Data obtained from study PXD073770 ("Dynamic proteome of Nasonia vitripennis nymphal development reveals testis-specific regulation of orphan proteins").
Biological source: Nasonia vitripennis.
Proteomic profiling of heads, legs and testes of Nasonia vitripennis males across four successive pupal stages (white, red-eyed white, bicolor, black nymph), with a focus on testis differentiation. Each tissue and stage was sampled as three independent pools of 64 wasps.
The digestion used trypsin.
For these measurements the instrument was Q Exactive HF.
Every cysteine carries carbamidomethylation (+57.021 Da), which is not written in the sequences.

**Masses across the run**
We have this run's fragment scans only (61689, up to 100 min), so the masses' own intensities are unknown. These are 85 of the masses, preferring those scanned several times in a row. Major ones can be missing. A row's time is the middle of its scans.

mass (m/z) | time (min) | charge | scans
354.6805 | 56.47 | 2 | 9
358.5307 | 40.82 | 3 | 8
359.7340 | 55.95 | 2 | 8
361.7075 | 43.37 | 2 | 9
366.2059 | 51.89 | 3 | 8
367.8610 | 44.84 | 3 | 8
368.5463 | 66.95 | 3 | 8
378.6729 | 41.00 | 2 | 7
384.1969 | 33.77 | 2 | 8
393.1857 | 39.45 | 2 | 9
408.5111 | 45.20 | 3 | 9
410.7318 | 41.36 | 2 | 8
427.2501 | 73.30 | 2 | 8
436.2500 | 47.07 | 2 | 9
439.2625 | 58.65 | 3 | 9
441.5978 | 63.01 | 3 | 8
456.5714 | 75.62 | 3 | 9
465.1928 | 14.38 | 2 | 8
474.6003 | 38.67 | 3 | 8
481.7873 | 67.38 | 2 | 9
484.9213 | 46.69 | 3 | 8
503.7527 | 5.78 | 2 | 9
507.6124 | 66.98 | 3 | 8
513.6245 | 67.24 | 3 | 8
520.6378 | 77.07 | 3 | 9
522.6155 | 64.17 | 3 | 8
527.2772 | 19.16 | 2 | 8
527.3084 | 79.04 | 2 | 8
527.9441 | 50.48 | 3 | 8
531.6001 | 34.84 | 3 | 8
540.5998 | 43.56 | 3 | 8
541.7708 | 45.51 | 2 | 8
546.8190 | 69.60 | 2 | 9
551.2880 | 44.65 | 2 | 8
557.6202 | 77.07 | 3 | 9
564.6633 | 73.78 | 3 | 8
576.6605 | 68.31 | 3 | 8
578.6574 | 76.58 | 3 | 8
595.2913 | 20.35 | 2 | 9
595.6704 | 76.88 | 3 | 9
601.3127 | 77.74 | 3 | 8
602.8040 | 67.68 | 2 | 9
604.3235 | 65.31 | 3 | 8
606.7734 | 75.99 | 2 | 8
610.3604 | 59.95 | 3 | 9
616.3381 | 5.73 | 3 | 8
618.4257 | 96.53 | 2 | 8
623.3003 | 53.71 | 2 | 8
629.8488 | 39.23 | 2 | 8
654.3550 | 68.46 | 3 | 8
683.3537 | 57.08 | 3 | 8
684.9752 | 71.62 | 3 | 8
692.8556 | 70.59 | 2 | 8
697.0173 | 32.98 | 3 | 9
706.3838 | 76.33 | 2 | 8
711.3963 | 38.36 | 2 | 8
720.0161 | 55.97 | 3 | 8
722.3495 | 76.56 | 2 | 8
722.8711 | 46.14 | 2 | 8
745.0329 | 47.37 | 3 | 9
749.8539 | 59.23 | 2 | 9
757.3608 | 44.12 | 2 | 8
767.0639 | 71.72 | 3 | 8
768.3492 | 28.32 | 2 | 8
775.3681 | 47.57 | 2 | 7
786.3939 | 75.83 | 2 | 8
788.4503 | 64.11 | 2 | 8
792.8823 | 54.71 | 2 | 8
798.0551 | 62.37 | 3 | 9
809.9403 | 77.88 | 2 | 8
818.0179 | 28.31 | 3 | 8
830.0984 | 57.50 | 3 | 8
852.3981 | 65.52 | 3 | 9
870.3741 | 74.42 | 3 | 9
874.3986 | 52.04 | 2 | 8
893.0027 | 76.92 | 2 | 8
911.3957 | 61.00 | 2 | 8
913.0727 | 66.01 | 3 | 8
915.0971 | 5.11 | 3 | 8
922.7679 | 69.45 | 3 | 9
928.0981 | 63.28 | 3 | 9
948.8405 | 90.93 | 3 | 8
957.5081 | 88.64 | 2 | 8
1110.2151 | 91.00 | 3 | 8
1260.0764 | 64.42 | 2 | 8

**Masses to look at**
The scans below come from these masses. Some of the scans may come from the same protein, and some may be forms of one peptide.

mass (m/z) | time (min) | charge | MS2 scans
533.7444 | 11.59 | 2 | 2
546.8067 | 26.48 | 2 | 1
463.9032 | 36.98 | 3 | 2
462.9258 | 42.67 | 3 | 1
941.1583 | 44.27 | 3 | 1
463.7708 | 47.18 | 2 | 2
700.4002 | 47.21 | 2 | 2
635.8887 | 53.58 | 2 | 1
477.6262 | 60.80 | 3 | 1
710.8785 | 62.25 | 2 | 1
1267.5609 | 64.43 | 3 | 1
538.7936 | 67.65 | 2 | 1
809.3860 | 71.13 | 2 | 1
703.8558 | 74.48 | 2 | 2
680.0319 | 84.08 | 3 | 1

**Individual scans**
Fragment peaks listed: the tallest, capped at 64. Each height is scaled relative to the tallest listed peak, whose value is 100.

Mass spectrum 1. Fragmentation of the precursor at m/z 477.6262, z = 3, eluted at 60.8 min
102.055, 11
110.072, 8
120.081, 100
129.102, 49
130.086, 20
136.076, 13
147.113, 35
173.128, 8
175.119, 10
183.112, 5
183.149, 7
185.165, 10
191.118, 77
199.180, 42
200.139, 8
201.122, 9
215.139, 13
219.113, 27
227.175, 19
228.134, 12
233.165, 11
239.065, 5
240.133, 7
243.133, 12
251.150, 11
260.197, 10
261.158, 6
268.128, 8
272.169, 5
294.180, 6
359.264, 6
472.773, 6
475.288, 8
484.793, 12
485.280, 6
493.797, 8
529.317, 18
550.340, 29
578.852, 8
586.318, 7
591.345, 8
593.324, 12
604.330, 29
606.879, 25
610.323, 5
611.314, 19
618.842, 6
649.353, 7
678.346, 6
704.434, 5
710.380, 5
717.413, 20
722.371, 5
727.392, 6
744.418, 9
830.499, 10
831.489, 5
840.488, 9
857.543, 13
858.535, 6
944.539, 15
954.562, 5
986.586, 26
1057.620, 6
Peak assignments: imm(E) (102.06); imm(F) (120.08); y1-H2O+ (129.10); y1-NH3+ (130.09); y1+ (147.11); a2+ (191.12); LI-CO internal (199.18); IE-CO internal (215.14); b2+ (219.11); LI internal (227.18); FL-CO internal (233.17); IE internal (243.13); y2+ (260.20); FL internal (261.16); y3+ (359.26); y8-H2O++ (484.79); y8-NH3++ (485.28); y8++ (493.80); y9++ (550.34); y10++ (606.88); y7+ (857.54); y8+ (986.59)
Proposed peptide: AFLIEEQKIVIK
Confidence: 99%
From: Large ribosomal subunit protein eL34 (100113629, K7IPQ5)
Likely also present: DRPLEVEGLEFK (3+), giving y2+ (294.18); y5+ (593.32); b5+ (611.31); b6+ (710.38); y6+ (722.37)

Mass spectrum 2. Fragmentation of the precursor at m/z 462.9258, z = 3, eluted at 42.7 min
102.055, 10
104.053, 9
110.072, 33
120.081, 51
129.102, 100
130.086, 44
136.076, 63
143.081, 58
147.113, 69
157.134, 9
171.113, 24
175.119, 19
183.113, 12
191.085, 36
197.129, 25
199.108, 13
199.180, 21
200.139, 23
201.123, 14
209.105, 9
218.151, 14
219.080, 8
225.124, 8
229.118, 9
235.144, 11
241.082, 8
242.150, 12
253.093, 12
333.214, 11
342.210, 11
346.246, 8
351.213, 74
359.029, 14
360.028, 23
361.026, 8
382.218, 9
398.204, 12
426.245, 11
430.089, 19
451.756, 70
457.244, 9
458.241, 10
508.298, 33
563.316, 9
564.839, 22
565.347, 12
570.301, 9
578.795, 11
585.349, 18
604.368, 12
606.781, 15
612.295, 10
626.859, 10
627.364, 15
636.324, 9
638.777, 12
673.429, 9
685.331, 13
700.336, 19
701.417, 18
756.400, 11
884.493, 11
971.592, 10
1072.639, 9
Peak assignments: a1+ (102.06); y1-H2O+ (129.10); y1-NH3+ (130.09); y1+ (147.11); b2-H2O+ (241.08); y3+ (333.21); y8++ (451.76); precursor-NH3+++ (457.24); y9++ (508.30); y10++ (564.84); y8-H2O+ (884.49)
Proposed peptide: EELIANRLDSVK
Confidence: 90%
From: Amidophosphoribosyltransferase (100122121, A0A7M7HC93)

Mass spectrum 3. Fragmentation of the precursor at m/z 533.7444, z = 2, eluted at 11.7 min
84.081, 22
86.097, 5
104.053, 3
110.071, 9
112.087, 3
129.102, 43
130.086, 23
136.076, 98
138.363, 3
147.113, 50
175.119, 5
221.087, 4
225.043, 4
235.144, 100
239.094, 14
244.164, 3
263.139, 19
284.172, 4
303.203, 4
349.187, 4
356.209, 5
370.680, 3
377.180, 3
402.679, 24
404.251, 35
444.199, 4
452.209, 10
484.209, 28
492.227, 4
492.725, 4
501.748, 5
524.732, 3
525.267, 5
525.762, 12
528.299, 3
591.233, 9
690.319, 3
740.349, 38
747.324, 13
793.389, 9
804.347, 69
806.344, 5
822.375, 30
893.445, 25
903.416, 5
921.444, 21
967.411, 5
Peak assignments: imm(K-NH3) (84.08); imm(M) (104.05); imm(H) (110.07); y1-H2O+ (129.10); y1-NH3+ (130.09); imm(Y) (136.08); y1+ (147.11); a2+ (235.14); b2+ (263.14); y2+ (284.17); a4+ (349.19); y7-CH4SO++ (370.68); b4+ (377.18); y7++ (402.68); y3+ (444.20); y8-CH4SO++ (452.21); y8++ (484.21); precursor-CH4SO++ (501.75); precursor-H2O++ (524.73); y4+ (591.23); y7-CH4SO+ (740.35); y6+ (747.32); y7+ (804.35); y8-CH4SO+ (903.42); y8+ (967.41)
Proposed peptide: VYGGVM[Oxidation]CHK
Confidence: 99%
From: Large ribosomal subunit protein eL34 (100113629, K7IPQ5)

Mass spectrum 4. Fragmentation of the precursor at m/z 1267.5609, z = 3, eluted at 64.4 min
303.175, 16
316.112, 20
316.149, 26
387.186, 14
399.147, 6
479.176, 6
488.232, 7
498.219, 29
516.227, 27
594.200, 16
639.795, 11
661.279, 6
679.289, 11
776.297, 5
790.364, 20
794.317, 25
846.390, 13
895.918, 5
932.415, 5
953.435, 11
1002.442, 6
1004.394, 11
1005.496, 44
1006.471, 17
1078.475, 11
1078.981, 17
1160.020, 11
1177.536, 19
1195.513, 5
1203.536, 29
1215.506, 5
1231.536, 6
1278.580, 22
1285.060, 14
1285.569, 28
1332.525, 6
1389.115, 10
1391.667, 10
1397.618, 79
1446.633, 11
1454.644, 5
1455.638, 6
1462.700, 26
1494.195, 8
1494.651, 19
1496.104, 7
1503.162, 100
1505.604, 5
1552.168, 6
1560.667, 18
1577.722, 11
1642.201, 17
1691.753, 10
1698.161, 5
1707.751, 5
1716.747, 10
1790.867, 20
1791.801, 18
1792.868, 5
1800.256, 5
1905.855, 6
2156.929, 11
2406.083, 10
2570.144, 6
Peak assignments: y2+ (303.18); DAE internal (316.11); b3+ (316.15); b4+ (387.19); DAEY internal (479.18); a5+ (488.23); b5-H2O+ (498.22); b5+ (516.23); y11++ (639.80); b6-H2O+ (661.28); b6+ (679.29); b7-H2O+ (776.30); y6+ (790.36); b7+ (794.32); y15++ (846.39); y16++ (895.92); y17++ (953.44); y8+ (1005.50); y19++ (1078.48); y19++ isotope (1078.98); y20++ (1160.02); y10+ (1177.54); y21++ (1203.54); y11+ (1278.58); y22++ (1285.06); y22++ isotope (1285.57); y24-NH3++ (1389.12); y12+ (1391.67); y24++ (1397.62); y25++ (1454.64); y13+ (1462.70); y26-NH3++ (1494.65); y26++ (1503.16); y27-NH3++ (1552.17); y27++ (1560.67); y14+ (1577.72); y28++ (1642.20); y15+ (1691.75); y16+ (1790.87); y17+ (1905.86); y21+ (2406.08)
Proposed peptide: TVDAEYDPNPQYSYSYDVNDALTGDSKTQEEQR with an M+2 precursor
Confidence: 99%
From: Uncharacterized protein (A0A7M6URH0)

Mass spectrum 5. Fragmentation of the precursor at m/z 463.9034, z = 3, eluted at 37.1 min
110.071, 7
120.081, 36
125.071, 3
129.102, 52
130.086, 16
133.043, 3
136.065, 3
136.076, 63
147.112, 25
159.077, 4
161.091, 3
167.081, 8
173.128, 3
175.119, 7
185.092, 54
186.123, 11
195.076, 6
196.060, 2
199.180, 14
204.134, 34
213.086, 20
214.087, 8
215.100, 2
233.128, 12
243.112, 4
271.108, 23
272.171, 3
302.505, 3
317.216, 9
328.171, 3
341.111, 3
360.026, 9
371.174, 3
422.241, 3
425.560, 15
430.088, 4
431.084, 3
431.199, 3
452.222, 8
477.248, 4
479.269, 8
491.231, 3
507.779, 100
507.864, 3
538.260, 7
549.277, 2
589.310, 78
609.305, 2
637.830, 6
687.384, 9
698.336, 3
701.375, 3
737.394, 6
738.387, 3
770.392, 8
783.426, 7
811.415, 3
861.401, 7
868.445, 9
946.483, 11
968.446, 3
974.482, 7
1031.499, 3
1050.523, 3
Peak assignments: y1-H2O+ (129.10); y1-NH3+ (130.09); imm(C(cam)) (133.04); imm(Y) (136.08); y1+ (147.11); a2+ (185.09); y2-H2O+ (186.12); b2-H2O+ (195.08); y2+ (204.13); b2+ (213.09); y3+ (317.22); GNR internal (328.17); PLC internal (371.17); y11+++ (425.56); y4+ (477.25); y8++ (479.27); YGNR internal (491.23); y9++ (507.78); y10++ (589.31); y11++ (637.83); y6+ (687.38)
Proposed peptide: DPYGNRPLCIGK
Confidence: 99%
From: Amidophosphoribosyltransferase (100122121, A0A7M7HC93)

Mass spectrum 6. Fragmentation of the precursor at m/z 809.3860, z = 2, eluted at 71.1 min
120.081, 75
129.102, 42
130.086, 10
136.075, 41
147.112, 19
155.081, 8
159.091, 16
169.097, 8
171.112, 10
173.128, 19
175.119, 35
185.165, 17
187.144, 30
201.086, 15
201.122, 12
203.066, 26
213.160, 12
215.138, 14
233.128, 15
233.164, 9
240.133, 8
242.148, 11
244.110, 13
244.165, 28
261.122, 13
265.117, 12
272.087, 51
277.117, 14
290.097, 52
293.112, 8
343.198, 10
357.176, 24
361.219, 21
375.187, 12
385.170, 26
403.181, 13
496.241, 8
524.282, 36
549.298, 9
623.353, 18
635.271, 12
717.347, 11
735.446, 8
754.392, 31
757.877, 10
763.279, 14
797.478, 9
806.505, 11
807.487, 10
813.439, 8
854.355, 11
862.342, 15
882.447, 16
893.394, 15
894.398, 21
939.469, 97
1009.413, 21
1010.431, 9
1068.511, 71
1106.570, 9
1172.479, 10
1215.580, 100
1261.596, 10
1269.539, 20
Peak assignments: imm(F) (120.08); imm(Y) (136.08); SI-CO internal (173.13); y1+ (175.12); SI internal (201.12); b2+ (203.07); b3-H2O+ (272.09); FE internal (277.12); b3+ (290.10); y3+ (361.22); a4+ (375.19); b4-H2O+ (385.17); b4+ (403.18); y4+ (524.28); y5+ (623.35); y6+ (754.39); y7+ (882.45); y8+ (939.47); y9+ (1068.51); y10+ (1215.58)
Proposed peptide: SDSIFEGQMVYSVR
Confidence: 99%
From: Amidophosphoribosyltransferase (100122121, A0A7M7HC93)

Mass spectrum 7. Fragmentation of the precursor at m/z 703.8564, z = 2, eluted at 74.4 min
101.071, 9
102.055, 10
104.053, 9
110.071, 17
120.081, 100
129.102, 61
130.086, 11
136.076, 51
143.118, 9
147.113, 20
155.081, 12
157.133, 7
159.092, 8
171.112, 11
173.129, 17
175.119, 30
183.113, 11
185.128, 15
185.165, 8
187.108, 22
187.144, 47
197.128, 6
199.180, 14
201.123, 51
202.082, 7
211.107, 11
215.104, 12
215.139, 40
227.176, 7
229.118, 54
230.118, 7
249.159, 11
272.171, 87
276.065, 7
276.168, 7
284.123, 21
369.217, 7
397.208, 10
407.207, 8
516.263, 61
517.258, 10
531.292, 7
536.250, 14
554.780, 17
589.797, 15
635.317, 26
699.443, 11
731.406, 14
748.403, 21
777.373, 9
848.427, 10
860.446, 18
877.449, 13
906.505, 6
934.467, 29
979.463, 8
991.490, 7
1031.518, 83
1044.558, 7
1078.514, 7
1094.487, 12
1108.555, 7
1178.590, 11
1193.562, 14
Peak assignments: a1+ (102.06); imm(M) (104.05); imm(F) (120.08); PG internal (155.08); y1+ (175.12); a2+ (201.12); b2-H2O+ (211.11); b2+ (229.12); y2+ (276.17); PGE internal (284.12); PGEI internal (397.21); y3+ (407.21); y9++ (516.26); y4+ (536.25); y10++ (589.80); y5+ (635.32); y6+ (748.40); y7+ (877.45); y8+ (934.47); y9+ (1031.52); y10+ (1178.59)
Proposed peptide: EVFPGEIVEMTR
Confidence: 99%
From: Amidophosphoribosyltransferase (100122121, A0A7M7HC93)

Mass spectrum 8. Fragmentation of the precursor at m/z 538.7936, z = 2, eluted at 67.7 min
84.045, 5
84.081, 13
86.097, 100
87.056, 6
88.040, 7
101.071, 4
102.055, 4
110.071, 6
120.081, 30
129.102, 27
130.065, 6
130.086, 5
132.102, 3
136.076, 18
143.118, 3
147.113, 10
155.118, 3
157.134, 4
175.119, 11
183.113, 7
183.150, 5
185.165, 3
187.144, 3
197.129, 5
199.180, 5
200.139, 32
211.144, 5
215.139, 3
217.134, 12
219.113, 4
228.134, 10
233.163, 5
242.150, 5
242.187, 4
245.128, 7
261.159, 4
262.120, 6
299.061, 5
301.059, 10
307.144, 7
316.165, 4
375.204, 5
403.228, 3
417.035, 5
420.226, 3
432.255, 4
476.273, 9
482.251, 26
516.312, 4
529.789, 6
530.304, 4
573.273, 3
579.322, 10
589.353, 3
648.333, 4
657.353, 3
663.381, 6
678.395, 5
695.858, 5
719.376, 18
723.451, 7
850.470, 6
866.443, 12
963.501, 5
Peak assignments: imm(E-H2O) (84.05); imm(K-NH3) (84.08); imm(L/I) (86.10); imm(E) (102.06); imm(F) (120.08); y1-H2O+ (129.10); y1-NH3+ (130.09); y1+ (147.11); a2+ (183.15); b2+ (211.14); PF-CO internal (217.13); FA internal (219.11); PF internal (245.13); y2+ (307.14); y5-NH3++ (316.17); y3+ (420.23); y8++ (482.25); precursor-H2O++ (529.79); y5+ (648.33); b6+ (657.35); y6+ (719.38); y7+ (866.44); y8+ (963.50)
Proposed peptide: IPFAEVLCK
Confidence: 99%
From: Amidophosphoribosyltransferase (100122121, A0A7M7HC93)

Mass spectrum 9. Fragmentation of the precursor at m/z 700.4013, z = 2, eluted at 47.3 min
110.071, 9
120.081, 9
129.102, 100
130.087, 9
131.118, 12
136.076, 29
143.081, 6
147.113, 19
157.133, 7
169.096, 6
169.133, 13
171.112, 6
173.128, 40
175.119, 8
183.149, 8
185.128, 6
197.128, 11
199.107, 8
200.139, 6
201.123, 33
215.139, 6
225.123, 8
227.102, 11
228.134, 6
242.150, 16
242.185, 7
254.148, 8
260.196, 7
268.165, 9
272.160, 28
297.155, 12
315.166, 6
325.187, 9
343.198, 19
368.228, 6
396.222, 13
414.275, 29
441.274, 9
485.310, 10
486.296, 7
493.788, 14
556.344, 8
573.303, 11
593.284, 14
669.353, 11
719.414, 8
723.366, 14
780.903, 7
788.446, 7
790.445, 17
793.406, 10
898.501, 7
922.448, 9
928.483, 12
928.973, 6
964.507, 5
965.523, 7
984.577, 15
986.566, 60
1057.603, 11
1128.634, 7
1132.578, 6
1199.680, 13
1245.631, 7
Peak assignments: y1-H2O+ (129.10); y1-NH3+ (130.09); imm(Y) (136.08); AA internal (143.08); y1+ (147.11); AP internal (169.10); PV-CO internal (169.13); VA internal (171.11); a2+ (173.13); PV internal (197.13); y2-H2O+ (200.14); b2+ (201.12); b3-H2O+ (254.15); APV internal (268.17); b3+ (272.16); b4-H2O+ (325.19); b4+ (343.20); b5-H2O+ (396.22); y4+ (414.28); y5+ (485.31); y10++ (493.79); y6+ (556.34); PVAYAA internal (573.30); y7+ (719.41); y8+ (790.45); y10+ (986.57); y11+ (1057.60); y12+ (1128.63); y13+ (1199.68)
Proposed peptide: TVAAAPVAYAAPVAK
Confidence: 99%
From: Uncharacterized protein (A0A7M6URH0)
Likely also present: LQPGPKEDVPLESLSTNGSK (3+), giving b2+ (242.15); y8+ (793.41); y9+ (922.45); b9+ (964.51); y11+ (1132.58)

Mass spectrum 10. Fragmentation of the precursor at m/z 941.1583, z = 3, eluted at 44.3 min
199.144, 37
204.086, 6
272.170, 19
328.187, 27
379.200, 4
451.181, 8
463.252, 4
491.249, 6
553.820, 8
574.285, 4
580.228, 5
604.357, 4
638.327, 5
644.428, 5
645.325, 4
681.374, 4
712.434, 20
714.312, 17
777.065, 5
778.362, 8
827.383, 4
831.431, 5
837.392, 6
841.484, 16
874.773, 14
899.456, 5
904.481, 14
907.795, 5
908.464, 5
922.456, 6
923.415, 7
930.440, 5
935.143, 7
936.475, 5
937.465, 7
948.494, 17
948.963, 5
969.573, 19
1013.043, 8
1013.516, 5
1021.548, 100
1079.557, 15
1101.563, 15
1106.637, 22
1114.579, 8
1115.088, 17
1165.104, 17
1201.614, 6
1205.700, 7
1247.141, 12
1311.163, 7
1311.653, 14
Peak assignments: b2+ (199.14); b3+ (328.19); YTAD internal (451.18); a4+ (463.25); b4+ (491.25); y10++ (553.82); b5-H2O+ (574.29); b6-H2O+ (645.33); y7+ (712.43); b13-NH3++ (714.31); b7+ (778.36); y23+++ (831.43); y8+ (841.48); y9+ (969.57); y19-NH3++ (1013.04); y19++ (1021.55); y10+ (1106.64); y21++ (1114.58); y21++ isotope (1115.09); y22++ (1165.10); y11+ (1205.70); y24++ (1311.16)
Proposed peptide: VVEYTADPHNGFNAVVHKEPAQVAVK with an M+2 precursor
Confidence: 90%
From: Uncharacterized protein (A0A7M6URH0)

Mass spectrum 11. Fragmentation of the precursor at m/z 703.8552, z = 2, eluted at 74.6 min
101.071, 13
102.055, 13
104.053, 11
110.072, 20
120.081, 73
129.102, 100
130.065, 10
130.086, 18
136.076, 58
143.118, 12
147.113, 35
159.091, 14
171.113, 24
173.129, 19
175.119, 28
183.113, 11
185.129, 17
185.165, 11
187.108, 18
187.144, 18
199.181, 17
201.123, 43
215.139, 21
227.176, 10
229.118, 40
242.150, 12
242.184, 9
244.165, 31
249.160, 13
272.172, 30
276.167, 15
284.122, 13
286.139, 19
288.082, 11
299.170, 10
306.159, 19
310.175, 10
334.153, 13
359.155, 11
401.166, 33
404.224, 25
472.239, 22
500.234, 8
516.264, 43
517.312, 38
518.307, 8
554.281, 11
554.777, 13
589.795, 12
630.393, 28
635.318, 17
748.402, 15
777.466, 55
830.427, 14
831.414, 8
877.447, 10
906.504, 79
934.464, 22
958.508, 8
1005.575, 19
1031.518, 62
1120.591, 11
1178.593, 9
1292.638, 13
The same precursor as scan 7 and at about the same time. Recurring here: that scan's y5+, y6+, y7+, y8+, y9+, y9++, y10+ and y10++.
Peak assignments: a1+ (102.06); imm(M) (104.05); imm(F) (120.08); y1+ (175.12); a2+ (201.12); b2+ (229.12); y2+ (276.17); PGE internal (284.12); y9++ (516.26); y10++ (589.80); y5+ (635.32); y6+ (748.40); y7+ (877.45); y8+ (934.46); y9+ (1031.52); y10+ (1178.59)
Proposed peptide: EVFPGEIVEMTR
Confidence: 99%
From: Amidophosphoribosyltransferase (100122121, A0A7M7HC93)

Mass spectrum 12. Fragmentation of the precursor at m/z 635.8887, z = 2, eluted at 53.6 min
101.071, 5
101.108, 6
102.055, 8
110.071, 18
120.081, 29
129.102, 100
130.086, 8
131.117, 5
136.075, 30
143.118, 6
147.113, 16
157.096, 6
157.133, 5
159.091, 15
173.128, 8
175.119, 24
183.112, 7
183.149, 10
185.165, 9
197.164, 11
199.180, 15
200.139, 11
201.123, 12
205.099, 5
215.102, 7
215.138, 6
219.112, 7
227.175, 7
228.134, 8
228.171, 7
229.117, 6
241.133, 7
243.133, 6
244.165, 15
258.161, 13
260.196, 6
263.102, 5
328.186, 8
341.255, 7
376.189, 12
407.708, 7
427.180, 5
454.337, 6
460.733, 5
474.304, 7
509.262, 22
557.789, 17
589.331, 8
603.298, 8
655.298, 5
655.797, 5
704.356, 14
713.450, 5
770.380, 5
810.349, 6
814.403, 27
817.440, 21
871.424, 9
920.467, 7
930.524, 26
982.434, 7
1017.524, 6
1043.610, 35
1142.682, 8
Peak assignments: a1+ (101.11); y1+ (175.12); b2+ (228.17); b3+ (341.26); b4+ (454.34); y4+ (474.30); y5+ (589.33); y6+ (704.36); y7+ (817.44); y8+ (930.52); y9+ (1043.61); y10+ (1142.68)
Proposed peptide: KVILIDDSIVR
Confidence: 99%
From: Amidophosphoribosyltransferase (100122121, A0A7M7HC93)

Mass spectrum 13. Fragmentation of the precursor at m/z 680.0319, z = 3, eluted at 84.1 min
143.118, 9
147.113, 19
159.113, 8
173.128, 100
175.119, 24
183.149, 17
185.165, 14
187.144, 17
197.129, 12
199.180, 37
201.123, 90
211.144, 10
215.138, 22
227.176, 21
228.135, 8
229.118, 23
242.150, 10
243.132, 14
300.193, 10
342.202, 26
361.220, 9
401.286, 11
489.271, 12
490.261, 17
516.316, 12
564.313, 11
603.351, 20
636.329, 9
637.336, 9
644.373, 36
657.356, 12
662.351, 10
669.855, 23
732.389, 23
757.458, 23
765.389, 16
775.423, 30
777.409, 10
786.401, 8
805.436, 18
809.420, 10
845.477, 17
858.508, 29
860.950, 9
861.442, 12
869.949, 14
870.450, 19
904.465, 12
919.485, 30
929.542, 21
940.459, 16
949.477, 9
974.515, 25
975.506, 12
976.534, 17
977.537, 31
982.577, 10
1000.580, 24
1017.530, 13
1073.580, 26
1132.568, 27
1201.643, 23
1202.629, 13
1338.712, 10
Peak assignments: a2+ (173.13); y1+ (175.12); b2+ (201.12); EI-CO internal (215.14); QV internal (228.14); VE internal (229.12); EI internal (243.13); b3+ (300.19); LVE internal (342.20); y3+ (361.22); y4+ (490.26); y5+ (603.35); y11++ (669.86); y6+ (732.39); y14++ (805.44); y7+ (845.48); y15-H2O++ (860.95); y15-NH3++ (861.44); y15++ (869.95); y15++ isotope (870.45); y16++ (919.49); y8+ (974.52); y9+ (1073.58); y10+ (1201.64); y11+ (1338.71)
Proposed peptide: SLVEASLHQVEIEIESVR
Confidence: 99%
From: Paramyosin (100114679, A0A7M7H8N9)
Likely also present: LKQEYFMVAATLQDIIR (3+), giving y3+ (401.29); y4+ (516.32); y5+ (644.37); b5+ (662.35); y6+ (757.46); b6+ (809.42); y7+ (858.51); y8+ (929.54); b7+ (940.46); y9+ (1000.58)

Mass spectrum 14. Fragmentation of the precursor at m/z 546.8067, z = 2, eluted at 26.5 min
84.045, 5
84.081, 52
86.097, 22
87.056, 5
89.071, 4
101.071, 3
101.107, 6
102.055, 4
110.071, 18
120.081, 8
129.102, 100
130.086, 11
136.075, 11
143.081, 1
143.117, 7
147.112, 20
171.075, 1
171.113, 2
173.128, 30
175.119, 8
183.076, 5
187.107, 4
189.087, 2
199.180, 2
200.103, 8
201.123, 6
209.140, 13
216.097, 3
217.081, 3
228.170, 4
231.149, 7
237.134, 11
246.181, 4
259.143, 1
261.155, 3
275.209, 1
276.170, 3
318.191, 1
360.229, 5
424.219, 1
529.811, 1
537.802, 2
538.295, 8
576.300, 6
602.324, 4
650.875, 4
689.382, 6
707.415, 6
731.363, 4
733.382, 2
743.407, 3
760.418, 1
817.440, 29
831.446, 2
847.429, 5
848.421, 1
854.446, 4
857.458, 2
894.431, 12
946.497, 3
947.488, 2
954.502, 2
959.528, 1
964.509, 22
Peak assignments: imm(E-H2O) (84.05); imm(K-NH3) (84.08); imm(L/I) (86.10); imm(N) (87.06); a1+ (101.11); imm(E) (102.06); imm(F) (120.08); y1-H2O+ (129.10); y1-NH3+ (130.09); y1+ (147.11); y2-H2O+ (228.17); y2+ (246.18); b2-NH3+ (259.14); b2+ (276.17); b8++ (424.22); precursor-H2O++ (537.80); precursor-NH3++ (538.30); y5+ (576.30); y6+ (689.38); b7+ (733.38); y7+ (760.42); y8+ (817.44); b8+ (847.43); b9+ (946.50); y9-NH3+ (947.49); y9+ (964.51)
Proposed peptide: KFGALSENVK
Confidence: 99%
From: Amidophosphoribosyltransferase (100122121, A0A7M7HC93)

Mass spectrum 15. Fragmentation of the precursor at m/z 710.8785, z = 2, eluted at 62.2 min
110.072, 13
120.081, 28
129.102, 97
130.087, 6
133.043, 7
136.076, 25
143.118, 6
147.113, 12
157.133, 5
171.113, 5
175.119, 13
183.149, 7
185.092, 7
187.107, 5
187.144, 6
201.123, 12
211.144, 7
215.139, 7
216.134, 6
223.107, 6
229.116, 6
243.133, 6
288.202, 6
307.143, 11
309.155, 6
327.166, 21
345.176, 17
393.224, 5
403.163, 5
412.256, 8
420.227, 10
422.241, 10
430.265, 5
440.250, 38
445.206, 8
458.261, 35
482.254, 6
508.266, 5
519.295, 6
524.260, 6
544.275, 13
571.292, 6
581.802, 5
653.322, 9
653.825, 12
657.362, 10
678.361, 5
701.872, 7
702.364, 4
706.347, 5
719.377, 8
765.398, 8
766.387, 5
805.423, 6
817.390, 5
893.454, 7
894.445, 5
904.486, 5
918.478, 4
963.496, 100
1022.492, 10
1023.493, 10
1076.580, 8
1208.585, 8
Against scan 8, the neutral mass is about 344.17 Da heavier. Recurring here: that scan's y1+, y2+, y3+, y6+, y8+ and y8++.
Peak assignments: imm(F) (120.08); y1-H2O+ (129.10); y1-NH3+ (130.09); imm(C(cam)) (133.04); y1+ (147.11); IP-CO internal (183.15); EV-CO internal (201.12); IP internal (211.14); SK internal (216.13); EV internal (229.12); y2+ (307.14); b3-H2O+ (327.17); b3+ (345.18); y3+ (420.23); a4+ (430.27); b4-H2O+ (440.25); PFAE internal (445.21); b4+ (458.26); y8++ (482.25); y4+ (519.30); PFAEV internal (544.28); PFAEVL internal (657.36); precursor-H2O++ (701.87); precursor-NH3++ (702.36); y6+ (719.38); y8+ (963.50); y9+ (1076.58)
Proposed peptide: ESKIPFAEVLCK
Confidence: 99%
From: Amidophosphoribosyltransferase (100122121, A0A7M7HC93)

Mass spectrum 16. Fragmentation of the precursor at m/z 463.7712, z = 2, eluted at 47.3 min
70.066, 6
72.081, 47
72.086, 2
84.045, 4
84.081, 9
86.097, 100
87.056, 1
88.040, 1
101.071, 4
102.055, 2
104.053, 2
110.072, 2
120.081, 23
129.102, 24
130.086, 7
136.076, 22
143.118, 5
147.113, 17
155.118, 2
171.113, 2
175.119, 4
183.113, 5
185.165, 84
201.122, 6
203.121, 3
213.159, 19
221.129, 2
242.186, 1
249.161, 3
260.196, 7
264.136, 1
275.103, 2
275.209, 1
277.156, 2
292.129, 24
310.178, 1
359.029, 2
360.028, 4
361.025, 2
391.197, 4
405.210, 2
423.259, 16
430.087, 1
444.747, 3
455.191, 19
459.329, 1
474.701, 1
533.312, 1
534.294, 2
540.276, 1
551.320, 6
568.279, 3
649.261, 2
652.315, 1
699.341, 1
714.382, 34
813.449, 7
Peak assignments: imm(V) (72.08); imm(Q-NH3) (84.05); imm(K-NH3) (84.08); imm(L/I) (86.10); imm(Q) (101.07); y1-H2O+ (129.10); y1-NH3+ (130.09); imm(Y) (136.08); y1+ (147.11); a2+ (185.17); b2+ (213.16); y2-H2O+ (242.19); YL-CO internal (249.16); y2+ (260.20); YQ-CO internal (264.14); YL internal (277.16); YQ internal (292.13); VYQ internal (391.20); QYL internal (405.21); y3+ (423.26); YQY internal (455.19); y4-H2O+ (533.31); y4-NH3+ (534.29); y4+ (551.32); YQYL internal (568.28); y5+ (714.38); y6+ (813.45)
Proposed peptide: LVYQYLK
Confidence: 99%
From: Large ribosomal subunit protein eL34 (100113629, K7IPQ5)

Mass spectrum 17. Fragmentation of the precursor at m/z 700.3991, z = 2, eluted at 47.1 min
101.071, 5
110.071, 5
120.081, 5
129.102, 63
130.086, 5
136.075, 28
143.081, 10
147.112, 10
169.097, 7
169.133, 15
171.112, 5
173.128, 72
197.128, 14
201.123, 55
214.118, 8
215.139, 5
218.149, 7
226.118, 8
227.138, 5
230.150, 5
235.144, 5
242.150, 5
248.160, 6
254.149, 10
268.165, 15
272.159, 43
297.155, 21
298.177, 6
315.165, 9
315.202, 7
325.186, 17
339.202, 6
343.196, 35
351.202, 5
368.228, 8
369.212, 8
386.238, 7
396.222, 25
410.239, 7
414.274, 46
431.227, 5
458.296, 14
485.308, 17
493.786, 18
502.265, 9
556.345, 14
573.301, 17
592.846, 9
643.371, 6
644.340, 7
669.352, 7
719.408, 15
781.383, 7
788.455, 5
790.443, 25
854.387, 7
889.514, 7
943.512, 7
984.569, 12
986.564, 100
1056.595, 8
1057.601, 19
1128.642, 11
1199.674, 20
The same precursor as scan 9 and at about the same time. Recurring here: scan 9's y6+, y7+, y8+, y10+, y10++, y11+, y12+ and y13+.
Peak assignments: y1-H2O+ (129.10); y1-NH3+ (130.09); imm(Y) (136.08); AA internal (143.08); y1+ (147.11); AP internal (169.10); PV-CO internal (169.13); VA internal (171.11); a2+ (173.13); PV internal (197.13); b2+ (201.12); AAA internal (214.12); y2+ (218.15); VAA internal (242.15); b3-H2O+ (254.15); APV internal (268.17); b3+ (272.16); a4+ (315.20); b4-H2O+ (325.19); AAPV internal (339.20); b4+ (343.20); b5-H2O+ (396.22); y4+ (414.27); PVAY internal (431.23); y5+ (485.31); y10++ (493.79); PVAYA internal (502.27); y6+ (556.35); PVAYAA internal (573.30); y7+ (719.41); y8+ (790.44); y9+ (889.51); y10+ (986.56); y11+ (1057.60); y12+ (1128.64); y13+ (1199.67)
Proposed peptide: TVAAAPVAYAAPVAK
Confidence: 99%
From: Uncharacterized protein (A0A7M6URH0)

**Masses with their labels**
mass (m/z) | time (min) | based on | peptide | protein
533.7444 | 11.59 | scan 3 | VYGGVM[Oxidation]CHK | Large ribosomal subunit protein eL34 (K7IPQ5)
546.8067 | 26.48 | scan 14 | KFGALSENVK | Amidophosphoribosyltransferase (A0A7M7HC93)
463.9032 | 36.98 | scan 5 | DPYGNRPLCIGK | Amidophosphoribosyltransferase (A0A7M7HC93)
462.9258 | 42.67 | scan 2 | EELIANRLDSVK | Amidophosphoribosyltransferase (A0A7M7HC93)
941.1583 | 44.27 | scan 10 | VVEYTADPHNGFNAVVHKEPAQVAVK with an M+2 precursor | Uncharacterized protein (A0A7M6URH0)
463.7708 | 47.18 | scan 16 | LVYQYLK | Large ribosomal subunit protein eL34 (K7IPQ5)
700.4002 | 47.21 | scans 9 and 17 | TVAAAPVAYAAPVAK | Uncharacterized protein (A0A7M6URH0)
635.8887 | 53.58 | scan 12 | KVILIDDSIVR | Amidophosphoribosyltransferase (A0A7M7HC93)
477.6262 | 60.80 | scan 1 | AFLIEEQKIVIK | Large ribosomal subunit protein eL34 (K7IPQ5)
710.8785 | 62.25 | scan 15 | ESKIPFAEVLCK | Amidophosphoribosyltransferase (A0A7M7HC93)
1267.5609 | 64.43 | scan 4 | TVDAEYDPNPQYSYSYDVNDALTGDSKTQEEQR with an M+2 precursor | Uncharacterized protein (A0A7M6URH0)
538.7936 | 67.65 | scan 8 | IPFAEVLCK | Amidophosphoribosyltransferase (A0A7M7HC93)
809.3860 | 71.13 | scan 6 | SDSIFEGQMVYSVR | Amidophosphoribosyltransferase (A0A7M7HC93)
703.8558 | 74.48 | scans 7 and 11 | EVFPGEIVEMTR | Amidophosphoribosyltransferase (A0A7M7HC93)
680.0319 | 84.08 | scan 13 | SLVEASLHQVEIEIESVR | Paramyosin (A0A7M7H8N9)

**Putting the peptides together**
- Scans 1, 3 and 16: 3 peptides of Large ribosomal subunit protein eL34 (100113629, K7IPQ5). These scans cover residues 30-36, 75-83 and 92-103 of its 119 residues.
- Scans 2, 5, 6, 7, 8, 11, 12, 14 and 15: 8 peptides of Amidophosphoribosyltransferase (100122121, A0A7M7HC93). These scans cover residues 241-252, 292-303, 333-346, 381-392, 415-424, 427-437 and 479-490 of its 545 residues.
- Scans 4, 9, 10 and 17: 3 peptides of Uncharacterized protein (A0A7M6URH0). These scans cover residues 74-88, 94-126 and 146-171 of its 214 residues.